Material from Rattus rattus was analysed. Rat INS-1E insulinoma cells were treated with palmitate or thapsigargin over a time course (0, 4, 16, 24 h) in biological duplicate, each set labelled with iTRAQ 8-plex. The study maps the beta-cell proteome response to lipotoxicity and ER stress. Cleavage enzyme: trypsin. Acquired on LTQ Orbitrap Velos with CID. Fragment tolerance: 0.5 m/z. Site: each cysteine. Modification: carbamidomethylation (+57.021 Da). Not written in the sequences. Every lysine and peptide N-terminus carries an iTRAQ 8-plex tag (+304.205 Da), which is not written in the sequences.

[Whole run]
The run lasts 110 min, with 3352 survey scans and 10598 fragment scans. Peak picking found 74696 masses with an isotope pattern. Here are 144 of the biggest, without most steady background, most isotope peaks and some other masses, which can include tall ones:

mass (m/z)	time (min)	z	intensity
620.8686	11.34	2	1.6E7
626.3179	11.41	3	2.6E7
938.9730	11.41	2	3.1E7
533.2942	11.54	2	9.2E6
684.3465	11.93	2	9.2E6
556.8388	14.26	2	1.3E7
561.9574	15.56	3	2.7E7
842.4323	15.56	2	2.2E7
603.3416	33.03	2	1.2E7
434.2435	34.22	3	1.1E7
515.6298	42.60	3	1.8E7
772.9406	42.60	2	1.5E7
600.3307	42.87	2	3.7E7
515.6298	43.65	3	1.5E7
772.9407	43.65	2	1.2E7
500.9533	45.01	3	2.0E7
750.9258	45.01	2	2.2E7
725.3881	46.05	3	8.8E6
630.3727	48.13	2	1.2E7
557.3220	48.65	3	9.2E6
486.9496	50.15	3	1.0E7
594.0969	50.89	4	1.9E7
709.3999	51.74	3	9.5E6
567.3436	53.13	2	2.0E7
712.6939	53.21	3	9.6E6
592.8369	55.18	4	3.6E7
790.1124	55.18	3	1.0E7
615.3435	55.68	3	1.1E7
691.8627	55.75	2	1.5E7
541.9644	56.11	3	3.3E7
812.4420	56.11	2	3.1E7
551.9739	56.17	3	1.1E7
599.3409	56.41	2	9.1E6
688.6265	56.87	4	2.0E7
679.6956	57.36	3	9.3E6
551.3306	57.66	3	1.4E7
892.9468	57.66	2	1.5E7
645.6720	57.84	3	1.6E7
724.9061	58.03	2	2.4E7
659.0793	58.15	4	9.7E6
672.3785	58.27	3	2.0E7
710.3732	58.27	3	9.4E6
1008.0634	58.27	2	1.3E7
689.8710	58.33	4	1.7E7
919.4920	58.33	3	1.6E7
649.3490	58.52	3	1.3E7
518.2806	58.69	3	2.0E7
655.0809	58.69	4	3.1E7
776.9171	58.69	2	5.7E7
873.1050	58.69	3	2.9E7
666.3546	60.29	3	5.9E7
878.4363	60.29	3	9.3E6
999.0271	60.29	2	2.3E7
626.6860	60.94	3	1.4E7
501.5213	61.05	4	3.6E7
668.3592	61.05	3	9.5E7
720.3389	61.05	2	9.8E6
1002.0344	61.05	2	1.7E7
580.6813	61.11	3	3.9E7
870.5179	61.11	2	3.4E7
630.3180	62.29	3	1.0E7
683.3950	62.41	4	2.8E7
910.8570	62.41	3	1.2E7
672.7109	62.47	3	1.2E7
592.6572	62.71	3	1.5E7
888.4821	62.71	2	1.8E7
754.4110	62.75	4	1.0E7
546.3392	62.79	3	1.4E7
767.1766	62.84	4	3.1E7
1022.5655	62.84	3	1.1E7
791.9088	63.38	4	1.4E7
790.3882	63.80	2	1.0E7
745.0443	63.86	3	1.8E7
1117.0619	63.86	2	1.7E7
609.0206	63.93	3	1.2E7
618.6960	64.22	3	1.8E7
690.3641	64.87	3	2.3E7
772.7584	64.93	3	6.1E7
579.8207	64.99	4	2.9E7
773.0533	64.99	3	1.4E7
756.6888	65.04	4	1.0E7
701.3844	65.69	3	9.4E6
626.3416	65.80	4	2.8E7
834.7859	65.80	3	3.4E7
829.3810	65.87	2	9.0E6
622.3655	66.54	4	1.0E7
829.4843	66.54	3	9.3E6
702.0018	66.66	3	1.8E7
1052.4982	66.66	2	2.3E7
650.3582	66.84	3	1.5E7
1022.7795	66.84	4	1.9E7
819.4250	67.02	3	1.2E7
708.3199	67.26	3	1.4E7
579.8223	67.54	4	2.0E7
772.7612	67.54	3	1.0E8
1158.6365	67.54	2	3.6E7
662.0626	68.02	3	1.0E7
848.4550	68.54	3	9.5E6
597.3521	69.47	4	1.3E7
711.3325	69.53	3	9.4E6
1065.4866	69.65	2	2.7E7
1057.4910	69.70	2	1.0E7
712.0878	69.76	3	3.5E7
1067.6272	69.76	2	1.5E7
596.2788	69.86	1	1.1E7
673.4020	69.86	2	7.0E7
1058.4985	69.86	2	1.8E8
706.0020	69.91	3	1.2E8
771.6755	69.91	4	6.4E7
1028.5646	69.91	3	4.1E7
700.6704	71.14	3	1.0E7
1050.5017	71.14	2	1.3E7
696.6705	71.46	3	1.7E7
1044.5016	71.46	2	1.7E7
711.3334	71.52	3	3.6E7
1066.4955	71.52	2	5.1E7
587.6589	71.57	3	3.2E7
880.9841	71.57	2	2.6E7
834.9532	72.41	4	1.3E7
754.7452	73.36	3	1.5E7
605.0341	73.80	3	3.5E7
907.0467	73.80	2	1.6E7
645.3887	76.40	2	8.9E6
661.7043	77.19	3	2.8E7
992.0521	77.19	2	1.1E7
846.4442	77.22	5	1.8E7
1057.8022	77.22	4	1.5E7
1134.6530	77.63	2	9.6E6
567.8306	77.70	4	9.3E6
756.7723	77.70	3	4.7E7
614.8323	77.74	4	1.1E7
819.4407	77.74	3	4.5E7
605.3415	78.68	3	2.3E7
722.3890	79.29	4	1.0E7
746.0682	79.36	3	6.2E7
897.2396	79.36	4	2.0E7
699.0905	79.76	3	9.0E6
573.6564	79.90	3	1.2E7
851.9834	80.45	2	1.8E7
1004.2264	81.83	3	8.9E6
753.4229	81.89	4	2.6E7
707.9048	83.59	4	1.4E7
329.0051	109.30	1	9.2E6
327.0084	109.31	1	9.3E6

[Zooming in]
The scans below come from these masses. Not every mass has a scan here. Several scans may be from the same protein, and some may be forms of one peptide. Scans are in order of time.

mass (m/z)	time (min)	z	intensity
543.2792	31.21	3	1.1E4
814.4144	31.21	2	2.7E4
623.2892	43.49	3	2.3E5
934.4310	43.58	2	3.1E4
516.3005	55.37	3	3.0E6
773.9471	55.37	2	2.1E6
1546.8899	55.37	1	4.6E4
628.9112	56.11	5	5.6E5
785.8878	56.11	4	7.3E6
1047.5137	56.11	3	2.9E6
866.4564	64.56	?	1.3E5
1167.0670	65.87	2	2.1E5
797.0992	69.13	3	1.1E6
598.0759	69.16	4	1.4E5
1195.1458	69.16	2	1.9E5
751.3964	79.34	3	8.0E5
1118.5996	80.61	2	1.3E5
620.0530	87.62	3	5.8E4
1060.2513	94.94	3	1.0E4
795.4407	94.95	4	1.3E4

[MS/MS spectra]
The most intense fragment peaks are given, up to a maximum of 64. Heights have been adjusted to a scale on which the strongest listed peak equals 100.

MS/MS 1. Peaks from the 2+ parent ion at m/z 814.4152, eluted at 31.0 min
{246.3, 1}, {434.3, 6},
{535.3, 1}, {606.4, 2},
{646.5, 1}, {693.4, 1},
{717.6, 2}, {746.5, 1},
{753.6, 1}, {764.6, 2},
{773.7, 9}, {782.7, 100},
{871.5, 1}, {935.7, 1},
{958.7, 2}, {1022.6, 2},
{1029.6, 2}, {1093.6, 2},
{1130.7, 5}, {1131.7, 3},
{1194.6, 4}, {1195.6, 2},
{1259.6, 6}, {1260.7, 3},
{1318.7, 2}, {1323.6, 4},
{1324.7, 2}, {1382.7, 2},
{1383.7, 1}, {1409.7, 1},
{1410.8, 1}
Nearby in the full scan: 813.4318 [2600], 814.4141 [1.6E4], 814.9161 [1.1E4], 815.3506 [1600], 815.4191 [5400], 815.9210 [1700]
What each peak is: 246.3 is y2; 434.3 is b1; 764.6 is b5; 1194.6 is y12; 1195.6 is y12 iso1; 1382.7 is b11; 1383.7 is b11 iso1
Ranked matches:
  ETASAM(ox)ATLGEAR: 90%
From: Lysine-specific demethylase 5B (Kdm5b, A0A0G2K3N6, Rattus norvegicus)

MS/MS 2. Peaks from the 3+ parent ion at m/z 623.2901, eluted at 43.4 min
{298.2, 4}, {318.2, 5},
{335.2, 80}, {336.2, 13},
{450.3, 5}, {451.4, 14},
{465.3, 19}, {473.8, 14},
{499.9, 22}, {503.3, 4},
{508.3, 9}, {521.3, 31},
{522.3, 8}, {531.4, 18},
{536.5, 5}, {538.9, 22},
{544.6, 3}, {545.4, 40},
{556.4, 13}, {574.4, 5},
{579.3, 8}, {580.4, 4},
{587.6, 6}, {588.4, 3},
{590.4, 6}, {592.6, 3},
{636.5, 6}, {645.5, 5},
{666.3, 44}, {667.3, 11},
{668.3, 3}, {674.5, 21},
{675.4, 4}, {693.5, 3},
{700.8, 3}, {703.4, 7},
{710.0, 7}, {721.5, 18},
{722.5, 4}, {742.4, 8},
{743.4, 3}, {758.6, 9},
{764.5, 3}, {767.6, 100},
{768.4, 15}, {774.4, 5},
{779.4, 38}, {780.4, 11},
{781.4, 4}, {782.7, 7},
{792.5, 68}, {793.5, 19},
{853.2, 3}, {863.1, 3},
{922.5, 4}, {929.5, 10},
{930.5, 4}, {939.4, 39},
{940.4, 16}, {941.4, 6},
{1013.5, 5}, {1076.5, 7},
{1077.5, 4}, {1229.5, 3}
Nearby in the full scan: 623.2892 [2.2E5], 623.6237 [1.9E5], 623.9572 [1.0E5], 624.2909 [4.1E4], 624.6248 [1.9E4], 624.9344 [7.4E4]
What each peak is: 318.2 is y2-NH3; 335.2 is y2; 450.3 is y3; 465.3 is b6^2+; 503.3 is b2-H2O; 521.3 is b2; 522.3 is b2 iso1; 538.9 is y8^2+; 545.4 is b7^2+; 574.4 is y9^2+; 579.3 is y4; 590.4 is b3-H2O; 645.5 is b9^2+; 666.3 is y5; 667.3 is y5 iso1; 674.5 is y11^2+; 703.4 is b4-H2O; 710.0 is b10^2+; 721.5 is b4; 722.5 is b4 iso1; 758.6 is b11-H2O^2+; 764.5 is a5; 767.6 is b11^2+; 774.4 is b5-H2O; 779.4 is y6; 780.4 is y6 iso1; 792.5 is b5; 793.5 is b5 iso1; 929.5 is b6; 930.5 is b6 iso1; 939.4 is y7; 940.4 is y7 iso1; 1076.5 is y8; 1077.5 is y8 iso1
Ranked matches:
  TDSLAHCISEDCR: 99%
From: Similar to chromosome 6 open reading frame 130; hypothetical 9.7 kDa protein dJ34B21.3 (Predicted), isoform CRA_b (RGD1308299_predicted, A6JIE6, Rattus norvegicus)

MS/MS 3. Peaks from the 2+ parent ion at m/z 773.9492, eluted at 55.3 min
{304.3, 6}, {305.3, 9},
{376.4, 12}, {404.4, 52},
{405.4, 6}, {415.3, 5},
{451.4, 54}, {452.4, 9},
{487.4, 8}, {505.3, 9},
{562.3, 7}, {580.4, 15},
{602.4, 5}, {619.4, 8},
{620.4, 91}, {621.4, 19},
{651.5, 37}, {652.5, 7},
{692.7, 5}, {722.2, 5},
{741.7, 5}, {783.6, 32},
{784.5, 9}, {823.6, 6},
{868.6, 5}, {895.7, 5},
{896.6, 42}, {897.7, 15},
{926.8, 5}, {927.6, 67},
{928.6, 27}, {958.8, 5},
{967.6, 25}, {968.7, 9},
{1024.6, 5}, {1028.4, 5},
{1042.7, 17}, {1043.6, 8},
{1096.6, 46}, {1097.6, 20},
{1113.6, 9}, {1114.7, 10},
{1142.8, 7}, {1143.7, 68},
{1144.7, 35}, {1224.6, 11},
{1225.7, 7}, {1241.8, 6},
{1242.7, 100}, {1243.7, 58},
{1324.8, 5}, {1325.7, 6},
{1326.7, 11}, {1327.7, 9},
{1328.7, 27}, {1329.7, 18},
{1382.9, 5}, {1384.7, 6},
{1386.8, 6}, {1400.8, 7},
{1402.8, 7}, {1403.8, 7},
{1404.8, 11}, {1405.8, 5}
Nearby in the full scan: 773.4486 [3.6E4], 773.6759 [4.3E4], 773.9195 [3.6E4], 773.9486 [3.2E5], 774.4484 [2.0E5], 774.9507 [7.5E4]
What each peak is: 376.4 is a1; 404.4 is b1; 405.4 is b1 iso1; 451.4 is y1; 452.4 is y1 iso1; 487.4 is b2-H2O; 505.3 is b2; 562.3 is y2-H2O; 580.4 is y2; 602.4 is b3-H2O; 620.4 is b3; 621.4 is b3 iso1; 651.5 is y3; 652.5 is y3 iso1; 783.6 is b4; 784.5 is b4 iso1; 868.6 is a5; 896.6 is b5; 897.7 is b5 iso1; 927.6 is y5; 928.6 is y5 iso1; 967.6 is b6; 968.7 is b6 iso1; 1024.6 is y6-H2O; 1042.7 is y6; 1043.6 is y6 iso1; 1096.6 is b7; 1097.6 is b7 iso1; 1143.7 is y7; 1144.7 is y7 iso1
Ranked matches:
  VTDYIAEK: 99%
From: Exocyst complex component 7 (Exoc7, O54922, Rattus norvegicus)

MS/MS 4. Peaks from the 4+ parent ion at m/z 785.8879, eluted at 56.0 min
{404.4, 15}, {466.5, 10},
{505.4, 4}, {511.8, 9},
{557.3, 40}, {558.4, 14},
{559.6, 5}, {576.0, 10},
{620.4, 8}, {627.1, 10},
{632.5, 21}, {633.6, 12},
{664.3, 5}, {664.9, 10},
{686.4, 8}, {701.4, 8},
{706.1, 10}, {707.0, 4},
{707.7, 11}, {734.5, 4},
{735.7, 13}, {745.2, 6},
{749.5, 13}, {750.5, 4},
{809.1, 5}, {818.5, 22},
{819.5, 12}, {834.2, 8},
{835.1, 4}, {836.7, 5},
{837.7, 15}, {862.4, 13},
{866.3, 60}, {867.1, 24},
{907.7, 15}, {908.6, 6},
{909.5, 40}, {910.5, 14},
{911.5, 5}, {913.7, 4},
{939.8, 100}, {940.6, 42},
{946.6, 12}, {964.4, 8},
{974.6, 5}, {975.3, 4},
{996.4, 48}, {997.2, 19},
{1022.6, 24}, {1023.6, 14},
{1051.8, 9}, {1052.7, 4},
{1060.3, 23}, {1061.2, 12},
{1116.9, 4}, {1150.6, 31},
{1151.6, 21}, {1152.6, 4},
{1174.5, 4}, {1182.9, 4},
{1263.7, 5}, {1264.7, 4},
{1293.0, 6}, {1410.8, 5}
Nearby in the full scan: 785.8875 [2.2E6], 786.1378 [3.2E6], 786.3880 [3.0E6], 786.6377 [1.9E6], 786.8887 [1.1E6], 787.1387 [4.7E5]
What each peak is: 404.4 is b1; 505.4 is b2; 511.8 is b6^2+; 557.3 is y5; 558.4 is y5 iso1; 576.0 is b7^2+; 620.4 is b3; 632.5 is b8^2+; 686.4 is y6; 706.1 is b9^2+; 749.5 is b4; 750.5 is b4 iso1; 809.1 is y11^2+; 837.7 is y12^2+; 866.3 is y13^2+; 909.5 is b5; 910.5 is b5 iso1; 939.8 is y14^2+; 946.6 is b14^2+; 996.4 is y15^2+; 1022.6 is b6; 1023.6 is b6 iso1; 1060.3 is y16^2+; 1116.9 is y17^2+; 1150.6 is b7; 1151.6 is b7 iso1; 1263.7 is b8; 1264.7 is b8 iso1; 1293.0 is b17^2+; 1410.8 is b9
Ranked matches:
  VTDECIQIM(ox)GGM(diox)GFMKEPGVER: 60%
  VTDECIQIM(ox)GGMGFM(diox)KEPGVER: 25%
Positional isomers that this scan does not fully resolve.
From: Very long-chain specific acyl-CoA dehydrogenase, mitochondrial (Acadvl, P45953, Rattus norvegicus)

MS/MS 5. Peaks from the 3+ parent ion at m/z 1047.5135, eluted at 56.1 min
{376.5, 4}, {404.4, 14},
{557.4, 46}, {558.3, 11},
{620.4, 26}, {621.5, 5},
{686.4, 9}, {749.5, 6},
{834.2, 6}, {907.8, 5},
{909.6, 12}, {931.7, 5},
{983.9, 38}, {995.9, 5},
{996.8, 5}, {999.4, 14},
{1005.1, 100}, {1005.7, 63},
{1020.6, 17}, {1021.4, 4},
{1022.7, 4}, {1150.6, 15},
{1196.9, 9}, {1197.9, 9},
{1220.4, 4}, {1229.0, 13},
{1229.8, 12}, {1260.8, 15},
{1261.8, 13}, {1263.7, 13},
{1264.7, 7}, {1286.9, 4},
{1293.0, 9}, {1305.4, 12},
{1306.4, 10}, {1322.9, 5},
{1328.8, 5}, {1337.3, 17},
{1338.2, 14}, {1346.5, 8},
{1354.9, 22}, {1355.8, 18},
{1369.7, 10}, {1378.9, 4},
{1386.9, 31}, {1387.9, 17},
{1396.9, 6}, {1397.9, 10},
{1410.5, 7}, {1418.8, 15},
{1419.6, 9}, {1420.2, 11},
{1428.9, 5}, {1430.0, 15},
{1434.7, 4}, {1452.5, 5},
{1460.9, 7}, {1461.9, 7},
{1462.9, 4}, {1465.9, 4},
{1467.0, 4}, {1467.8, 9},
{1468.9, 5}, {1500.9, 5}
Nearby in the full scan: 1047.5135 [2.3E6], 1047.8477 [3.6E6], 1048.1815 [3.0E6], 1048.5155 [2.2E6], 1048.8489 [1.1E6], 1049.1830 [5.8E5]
What each peak is: 376.5 is a1; 404.4 is b1; 557.4 is y5; 558.3 is y5 iso1; 620.4 is b3; 621.5 is b3 iso1; 686.4 is y6; 749.5 is b4; 909.6 is b5; 1022.7 is b6; 1150.6 is b7; 1196.9 is y18^2+; 1263.7 is b8; 1293.0 is b17^2+; 1428.9 is y9; 1467.8 is b10 or y10-H2O
Ranked matches:
  VTDECIQIM(ox)GGMGFM(diox)KEPGVER: 55%
  VTDECIQIM(ox)GGM(diox)GFMKEPGVER: 30%
Positional isomers that this scan does not fully resolve.
From: Very long-chain specific acyl-CoA dehydrogenase, mitochondrial (Acadvl, P45953, Rattus norvegicus)

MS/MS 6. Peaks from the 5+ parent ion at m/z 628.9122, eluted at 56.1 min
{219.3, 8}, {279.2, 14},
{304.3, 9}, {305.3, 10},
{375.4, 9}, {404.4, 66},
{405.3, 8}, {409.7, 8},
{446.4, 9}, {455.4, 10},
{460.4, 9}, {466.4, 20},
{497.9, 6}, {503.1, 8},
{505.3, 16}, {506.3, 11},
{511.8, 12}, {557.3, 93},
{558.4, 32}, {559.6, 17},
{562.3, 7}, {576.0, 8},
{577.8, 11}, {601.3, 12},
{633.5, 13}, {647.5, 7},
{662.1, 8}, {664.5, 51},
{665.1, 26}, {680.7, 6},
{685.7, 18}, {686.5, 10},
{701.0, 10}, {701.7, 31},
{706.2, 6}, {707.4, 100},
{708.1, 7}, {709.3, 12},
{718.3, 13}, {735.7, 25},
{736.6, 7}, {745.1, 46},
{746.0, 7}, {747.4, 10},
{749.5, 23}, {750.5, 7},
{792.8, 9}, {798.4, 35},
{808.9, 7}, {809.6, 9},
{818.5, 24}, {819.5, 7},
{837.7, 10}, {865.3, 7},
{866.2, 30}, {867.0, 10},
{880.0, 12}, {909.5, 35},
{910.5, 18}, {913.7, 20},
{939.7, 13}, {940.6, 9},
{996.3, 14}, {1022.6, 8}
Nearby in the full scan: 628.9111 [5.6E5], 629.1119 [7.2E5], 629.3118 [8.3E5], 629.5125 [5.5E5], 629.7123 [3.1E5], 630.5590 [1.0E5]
What each peak is: 279.2 is y5^2+; 304.3 is y2; 404.4 is b1; 405.3 is b1 iso1; 460.4 is y4; 505.3 is b2; 557.3 is y5; 558.4 is y5 iso1; 633.5 is y8^2+; 664.5 is y15^3+; 707.4 is y16^3+; 735.7 is y10^2+; 745.1 is y17^3+; 749.5 is b4; 750.5 is b4 iso1; 798.4 is y18^3+; 865.3 is b13^2+; 909.5 is b5; 910.5 is b5 iso1; 939.7 is y14^2+; 996.3 is y15^2+; 1022.6 is b6
Ranked matches:
  VTDECIQIM(diox)GGMGFM(ox)KEPGVER: 45%
  VTDECIQIMGGM(diox)GFM(ox)KEPGVER: 40%
Positional isomers that this scan does not fully resolve.
From: Very long-chain specific acyl-CoA dehydrogenase, mitochondrial (Acadvl, P45953, Rattus norvegicus)

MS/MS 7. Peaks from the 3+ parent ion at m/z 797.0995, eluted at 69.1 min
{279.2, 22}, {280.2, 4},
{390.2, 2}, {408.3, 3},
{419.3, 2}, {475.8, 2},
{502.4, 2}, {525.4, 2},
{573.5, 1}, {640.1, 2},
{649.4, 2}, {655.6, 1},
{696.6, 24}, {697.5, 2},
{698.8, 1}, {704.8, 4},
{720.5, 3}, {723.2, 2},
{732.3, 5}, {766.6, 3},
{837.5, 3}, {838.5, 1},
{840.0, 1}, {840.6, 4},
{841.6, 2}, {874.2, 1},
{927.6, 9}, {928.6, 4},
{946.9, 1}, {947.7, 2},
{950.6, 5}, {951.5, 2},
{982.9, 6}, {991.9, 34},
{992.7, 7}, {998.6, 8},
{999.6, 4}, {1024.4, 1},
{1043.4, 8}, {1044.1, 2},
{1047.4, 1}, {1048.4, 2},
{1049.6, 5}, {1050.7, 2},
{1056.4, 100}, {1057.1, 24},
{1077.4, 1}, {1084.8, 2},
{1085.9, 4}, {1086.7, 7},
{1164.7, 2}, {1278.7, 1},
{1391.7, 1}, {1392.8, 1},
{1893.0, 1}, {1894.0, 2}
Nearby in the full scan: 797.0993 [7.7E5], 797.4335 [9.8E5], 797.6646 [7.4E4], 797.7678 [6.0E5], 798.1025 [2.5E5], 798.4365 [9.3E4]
What each peak is: 279.2 is y2; 408.3 is y3; 419.3 is b1; 475.8 is b6^2+; 525.4 is b7^2+; 640.1 is b9^2+; 696.6 is b10^2+; 720.5 is y10^2+; 732.3 is b11^2+; 837.5 is b5; 838.5 is b5 iso1; 840.6 is y4; 841.6 is y4 iso1; 927.6 is y5; 928.6 is y5 iso1; 950.6 is b6; 951.5 is b6 iso1; 982.9 is b13-H2O^2+; 991.9 is b13^2+; 998.6 is y6; 999.6 is y6 iso1; 1049.6 is b7; 1050.7 is b7 iso1; 1056.4 is b14^2+; 1164.7 is b8; 1278.7 is b9
Ranked matches:
  NSM(ox)IALVDNLASKEPY: 99%
From: Unconventional myosin-Id (Myo1d, Q63357, Rattus norvegicus)

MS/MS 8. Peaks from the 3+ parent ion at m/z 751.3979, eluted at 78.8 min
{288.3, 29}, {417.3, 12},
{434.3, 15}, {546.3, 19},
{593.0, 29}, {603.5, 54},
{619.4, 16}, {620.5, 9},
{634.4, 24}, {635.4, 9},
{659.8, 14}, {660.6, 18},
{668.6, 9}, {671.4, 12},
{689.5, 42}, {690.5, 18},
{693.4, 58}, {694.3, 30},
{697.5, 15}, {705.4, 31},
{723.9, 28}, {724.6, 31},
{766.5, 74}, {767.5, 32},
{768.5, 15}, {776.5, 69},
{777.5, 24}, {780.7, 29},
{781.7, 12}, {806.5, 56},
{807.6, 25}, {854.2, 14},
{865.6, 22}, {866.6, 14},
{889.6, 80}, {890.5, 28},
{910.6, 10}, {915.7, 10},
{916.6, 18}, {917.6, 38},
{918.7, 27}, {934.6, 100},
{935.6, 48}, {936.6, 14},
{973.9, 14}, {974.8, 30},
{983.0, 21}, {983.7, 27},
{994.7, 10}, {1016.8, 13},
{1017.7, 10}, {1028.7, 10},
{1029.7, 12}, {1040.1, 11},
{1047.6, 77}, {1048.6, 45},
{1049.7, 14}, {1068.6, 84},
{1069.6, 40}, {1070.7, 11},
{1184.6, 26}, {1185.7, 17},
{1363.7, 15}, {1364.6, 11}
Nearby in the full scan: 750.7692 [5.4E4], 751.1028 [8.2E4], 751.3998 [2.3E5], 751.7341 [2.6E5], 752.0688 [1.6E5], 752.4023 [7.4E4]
What each peak is: none made
Ranked matches: not identified

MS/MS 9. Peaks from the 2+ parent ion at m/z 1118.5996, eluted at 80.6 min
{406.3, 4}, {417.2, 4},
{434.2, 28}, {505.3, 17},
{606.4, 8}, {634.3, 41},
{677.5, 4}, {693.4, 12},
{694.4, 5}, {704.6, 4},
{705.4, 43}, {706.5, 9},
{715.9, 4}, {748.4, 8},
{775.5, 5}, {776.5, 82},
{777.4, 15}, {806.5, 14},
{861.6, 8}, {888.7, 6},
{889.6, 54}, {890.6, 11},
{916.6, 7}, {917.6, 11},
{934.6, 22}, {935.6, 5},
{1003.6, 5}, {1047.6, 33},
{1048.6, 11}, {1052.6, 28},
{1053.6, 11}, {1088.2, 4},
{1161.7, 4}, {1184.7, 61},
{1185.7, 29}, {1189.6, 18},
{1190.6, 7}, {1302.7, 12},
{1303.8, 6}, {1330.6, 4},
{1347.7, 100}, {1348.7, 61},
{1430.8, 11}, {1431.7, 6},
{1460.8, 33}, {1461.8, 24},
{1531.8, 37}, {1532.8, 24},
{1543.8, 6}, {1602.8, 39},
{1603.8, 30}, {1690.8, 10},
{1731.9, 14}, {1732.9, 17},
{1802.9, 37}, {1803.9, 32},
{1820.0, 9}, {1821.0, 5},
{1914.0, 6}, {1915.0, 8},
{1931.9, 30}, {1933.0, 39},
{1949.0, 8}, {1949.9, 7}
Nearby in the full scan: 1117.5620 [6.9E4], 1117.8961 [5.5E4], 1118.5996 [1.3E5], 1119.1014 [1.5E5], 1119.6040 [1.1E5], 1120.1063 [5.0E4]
What each peak is: 406.3 is a1; 417.2 is y3; 434.2 is b1; 505.3 is b2; 606.4 is a3; 634.3 is b3; 677.5 is a4; 693.4 is y5; 694.4 is y5 iso1; 705.4 is b4; 706.5 is b4 iso1; 715.9 is b10^2+; 748.4 is a5; 776.5 is b5; 777.4 is b5 iso1; 806.5 is y6; 861.6 is a6; 889.6 is b6; 890.6 is b6 iso1; 916.6 is y7-H2O; 934.6 is y7; 935.6 is y7 iso1; 1047.6 is y8; 1048.6 is y8 iso1; 1052.6 is b7; 1053.6 is b7 iso1; 1161.7 is a8; 1184.7 is y9; 1185.7 is y9 iso1; 1189.6 is b8; 1190.6 is b8 iso1; 1302.7 is b9; 1303.8 is b9 iso1; 1330.6 is y10-NH3; 1347.7 is y10; 1348.7 is y10 iso1; 1430.8 is b10; 1431.7 is b10 iso1; 1460.8 is y11; 1461.8 is y11 iso1; 1531.8 is y12; 1532.8 is y12 iso1; 1543.8 is b11; 1602.8 is y13; 1603.8 is y13 iso1; 1690.8 is b12; 1731.9 is y14; 1732.9 is y14 iso1; 1802.9 is y15; 1803.9 is y15 iso1; 1820.0 is b13; 1821.0 is b13 iso1; 1931.9 is b14-NH3; 1933.0 is b14-NH3 iso1; 1949.0 is b14; 1949.9 is b14 iso1
Ranked matches:
  EAEAAIYHLQLFEELR: 99%
From: a variant or close relative of Pyruvate kinase PKM (Pkm, P11980, Rattus norvegicus)

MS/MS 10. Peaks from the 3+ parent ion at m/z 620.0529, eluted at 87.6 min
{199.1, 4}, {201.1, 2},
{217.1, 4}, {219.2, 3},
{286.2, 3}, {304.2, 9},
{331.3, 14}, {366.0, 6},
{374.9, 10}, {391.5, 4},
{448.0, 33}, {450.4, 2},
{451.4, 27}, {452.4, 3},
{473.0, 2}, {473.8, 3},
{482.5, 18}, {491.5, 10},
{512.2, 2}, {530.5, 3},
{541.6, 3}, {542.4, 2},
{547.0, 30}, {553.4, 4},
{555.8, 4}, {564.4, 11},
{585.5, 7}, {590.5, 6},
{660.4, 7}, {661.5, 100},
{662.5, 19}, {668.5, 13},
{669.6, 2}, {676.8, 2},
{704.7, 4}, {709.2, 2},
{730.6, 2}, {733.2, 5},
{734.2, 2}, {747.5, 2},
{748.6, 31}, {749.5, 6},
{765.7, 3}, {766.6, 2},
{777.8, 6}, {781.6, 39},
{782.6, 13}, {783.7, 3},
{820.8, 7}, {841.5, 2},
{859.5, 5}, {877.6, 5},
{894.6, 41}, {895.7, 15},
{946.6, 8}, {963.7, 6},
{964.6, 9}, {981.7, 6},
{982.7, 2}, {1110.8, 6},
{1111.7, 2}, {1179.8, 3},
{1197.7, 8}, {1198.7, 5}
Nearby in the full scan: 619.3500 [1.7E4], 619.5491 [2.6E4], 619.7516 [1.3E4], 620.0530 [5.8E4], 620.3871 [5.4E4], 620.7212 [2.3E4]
What each peak is: 374.9 is y4^2+; 448.0 is b5^2+; 451.4 is y1; 452.4 is y1 iso1; 547.0 is b7-H2O^2+; 564.4 is y2; 590.5 is a3; 730.6 is y4-H2O; 748.6 is y4; 749.5 is y4 iso1; 781.6 is b4; 782.6 is b4 iso1; 894.6 is b5; 895.7 is b5 iso1; 946.6 is y6-H2O; 964.6 is y6; 1110.8 is b7; 1111.7 is b7 iso1
Ranked matches:
  LLSYLDTALLK: 50%
From: Protein ZIP4 homolog (Tex11, A0A9K3Y772, Rattus norvegicus), if the peptide is right

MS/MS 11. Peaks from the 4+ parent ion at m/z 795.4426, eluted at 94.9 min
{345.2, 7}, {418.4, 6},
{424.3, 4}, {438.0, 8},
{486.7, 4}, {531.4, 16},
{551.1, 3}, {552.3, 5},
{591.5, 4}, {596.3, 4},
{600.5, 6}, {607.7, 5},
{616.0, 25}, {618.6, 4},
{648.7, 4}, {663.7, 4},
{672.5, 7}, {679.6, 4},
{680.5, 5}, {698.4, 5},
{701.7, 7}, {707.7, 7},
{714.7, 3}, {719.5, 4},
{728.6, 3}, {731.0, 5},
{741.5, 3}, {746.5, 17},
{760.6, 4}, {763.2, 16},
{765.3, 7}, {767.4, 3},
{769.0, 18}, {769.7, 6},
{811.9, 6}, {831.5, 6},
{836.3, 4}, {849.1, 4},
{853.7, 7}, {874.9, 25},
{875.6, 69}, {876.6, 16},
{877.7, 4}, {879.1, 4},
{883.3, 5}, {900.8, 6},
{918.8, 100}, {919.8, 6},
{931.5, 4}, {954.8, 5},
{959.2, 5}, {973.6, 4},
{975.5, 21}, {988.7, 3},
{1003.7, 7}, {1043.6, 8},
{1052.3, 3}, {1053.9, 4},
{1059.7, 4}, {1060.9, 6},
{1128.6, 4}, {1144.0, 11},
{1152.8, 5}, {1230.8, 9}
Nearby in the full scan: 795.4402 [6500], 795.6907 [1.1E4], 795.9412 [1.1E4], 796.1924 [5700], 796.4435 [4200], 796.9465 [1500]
What each peak is: 531.4 is b2; 600.5 is b3-H2O; 616.0 is b9^2+; 618.6 is b3; 728.6 is b4-H2O; 746.5 is b4; 769.0 is y21^3+; 831.5 is y14^2+; 874.9 is y15^2+ or y7; 875.6 is b5; 876.6 is b5 iso1; 918.8 is y16^2+; 975.5 is y17^2+; 1003.7 is y18^2+; 1059.7 is b7; 1060.9 is y19^2+; 1144.0 is y21-H2O^2+ or b19-H2O^2+; 1152.8 is y21^2+; 1230.8 is b9
Ranked matches:
  LLSQEPSNGISSDPTVFLDRLAVIFR: 90%
From: Transportin 3 (Tnpo3, D4AAM0, Rattus norvegicus)

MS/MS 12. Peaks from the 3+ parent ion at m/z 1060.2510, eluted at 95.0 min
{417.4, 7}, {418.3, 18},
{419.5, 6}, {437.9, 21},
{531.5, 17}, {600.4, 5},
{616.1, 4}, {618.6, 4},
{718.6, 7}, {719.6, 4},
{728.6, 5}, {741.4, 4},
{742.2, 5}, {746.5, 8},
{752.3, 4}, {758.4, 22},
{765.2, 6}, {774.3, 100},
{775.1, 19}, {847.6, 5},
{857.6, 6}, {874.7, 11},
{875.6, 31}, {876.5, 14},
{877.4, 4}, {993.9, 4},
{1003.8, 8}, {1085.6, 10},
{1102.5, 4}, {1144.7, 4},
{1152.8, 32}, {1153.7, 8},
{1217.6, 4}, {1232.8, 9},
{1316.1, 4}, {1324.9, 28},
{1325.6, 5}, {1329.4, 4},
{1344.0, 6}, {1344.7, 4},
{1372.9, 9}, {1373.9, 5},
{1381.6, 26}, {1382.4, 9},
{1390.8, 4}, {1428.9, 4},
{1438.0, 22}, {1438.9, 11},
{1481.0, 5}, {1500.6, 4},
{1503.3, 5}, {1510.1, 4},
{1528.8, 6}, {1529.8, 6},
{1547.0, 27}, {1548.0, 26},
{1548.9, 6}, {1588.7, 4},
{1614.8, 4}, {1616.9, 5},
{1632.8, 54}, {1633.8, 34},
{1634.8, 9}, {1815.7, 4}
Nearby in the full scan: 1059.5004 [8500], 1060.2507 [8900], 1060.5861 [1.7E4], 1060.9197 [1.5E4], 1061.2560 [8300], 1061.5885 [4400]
Same neutral mass as scan 11, in a different charge state and at about the same time. Shared peaks include scan 11's b2, b3, b4, b5, y18^2+ and y21^2+.
What each peak is: 417.4 is y3-H2O; 418.3 is b1 or y3-NH3; 437.9 is y7^2+; 531.5 is b2; 600.4 is b3-H2O; 618.6 is b3; 728.6 is b4-H2O; 746.5 is b4; 774.3 is y13^2+; 847.6 is a5; 874.7 is y7; 875.6 is b5; 876.5 is b5 iso1; 1003.8 is y18^2+; 1085.6 is y9-NH3; 1152.8 is y21^2+; 1232.8 is y10-NH3; 1324.9 is y24^2+; 1344.0 is b10; 1372.9 is b23^2+; 1381.6 is y25^2+; 1547.0 is y13; 1548.0 is y13 iso1; 1614.8 is b13-H2O; 1632.8 is b13; 1633.8 is b13 iso1
Ranked matches:
  LLSQEPSNGISSDPTVFLDRLAVIFR: 99%
From: Transportin 3 (Tnpo3, D4AAM0, Rattus norvegicus)

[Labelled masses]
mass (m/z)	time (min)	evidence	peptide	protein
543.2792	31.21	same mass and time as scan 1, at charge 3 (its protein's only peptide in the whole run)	ETASAM(ox)ATLGEAR	Kdm5b (rests on one peptide)
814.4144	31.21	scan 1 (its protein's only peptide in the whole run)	ETASAM(ox)ATLGEAR	Kdm5b (rests on one peptide)
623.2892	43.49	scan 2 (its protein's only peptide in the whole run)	TDSLAHCISEDCR	Similar to chromosome 6 open reading frame 130; hypothetical 9.7 kDa protein dJ34B21.3 (Predicted), isoform CRA_b (A6JIE6) (rests on one peptide)
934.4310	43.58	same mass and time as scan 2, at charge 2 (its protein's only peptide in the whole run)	TDSLAHCISEDCR	Similar to chromosome 6 open reading frame 130; hypothetical 9.7 kDa protein dJ34B21.3 (Predicted), isoform CRA_b (A6JIE6) (rests on one peptide)
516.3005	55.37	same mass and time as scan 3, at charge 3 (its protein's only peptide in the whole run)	VTDYIAEK	Exoc7 (rests on one peptide)
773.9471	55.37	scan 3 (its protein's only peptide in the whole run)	VTDYIAEK	Exoc7 (rests on one peptide)
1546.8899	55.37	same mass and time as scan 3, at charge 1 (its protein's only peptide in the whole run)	VTDYIAEK	Exoc7 (rests on one peptide)
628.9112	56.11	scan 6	VTDECIQIM(diox)GGMGFM(ox)KEPGVER (site uncertain)	Acadvl
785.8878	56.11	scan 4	VTDECIQIM(ox)GGM(diox)GFMKEPGVER (site uncertain)	Acadvl
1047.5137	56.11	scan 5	VTDECIQIM(ox)GGMGFM(diox)KEPGVER (site uncertain)	Acadvl
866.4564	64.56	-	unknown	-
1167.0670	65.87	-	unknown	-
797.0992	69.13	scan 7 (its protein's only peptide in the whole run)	NSM(ox)IALVDNLASKEPY	Myo1d (rests on one peptide)
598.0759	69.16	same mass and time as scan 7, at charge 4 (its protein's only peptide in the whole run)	NSM(ox)IALVDNLASKEPY	Myo1d (rests on one peptide)
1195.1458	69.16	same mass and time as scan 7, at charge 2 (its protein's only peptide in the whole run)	NSM(ox)IALVDNLASKEPY	Myo1d (rests on one peptide)
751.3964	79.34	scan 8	unknown	-
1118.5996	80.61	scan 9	EAEAAIYHLQLFEELR	a variant or close relative of Pkm
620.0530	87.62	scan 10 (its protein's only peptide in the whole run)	LLSYLDTALLK (only a guess)	Tex11, if the peptide is right (rests on one peptide)
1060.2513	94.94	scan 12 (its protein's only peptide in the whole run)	LLSQEPSNGISSDPTVFLDRLAVIFR	Tnpo3 (rests on one peptide)
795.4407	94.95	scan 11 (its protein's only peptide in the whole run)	LLSQEPSNGISSDPTVFLDRLAVIFR	Tnpo3 (rests on one peptide)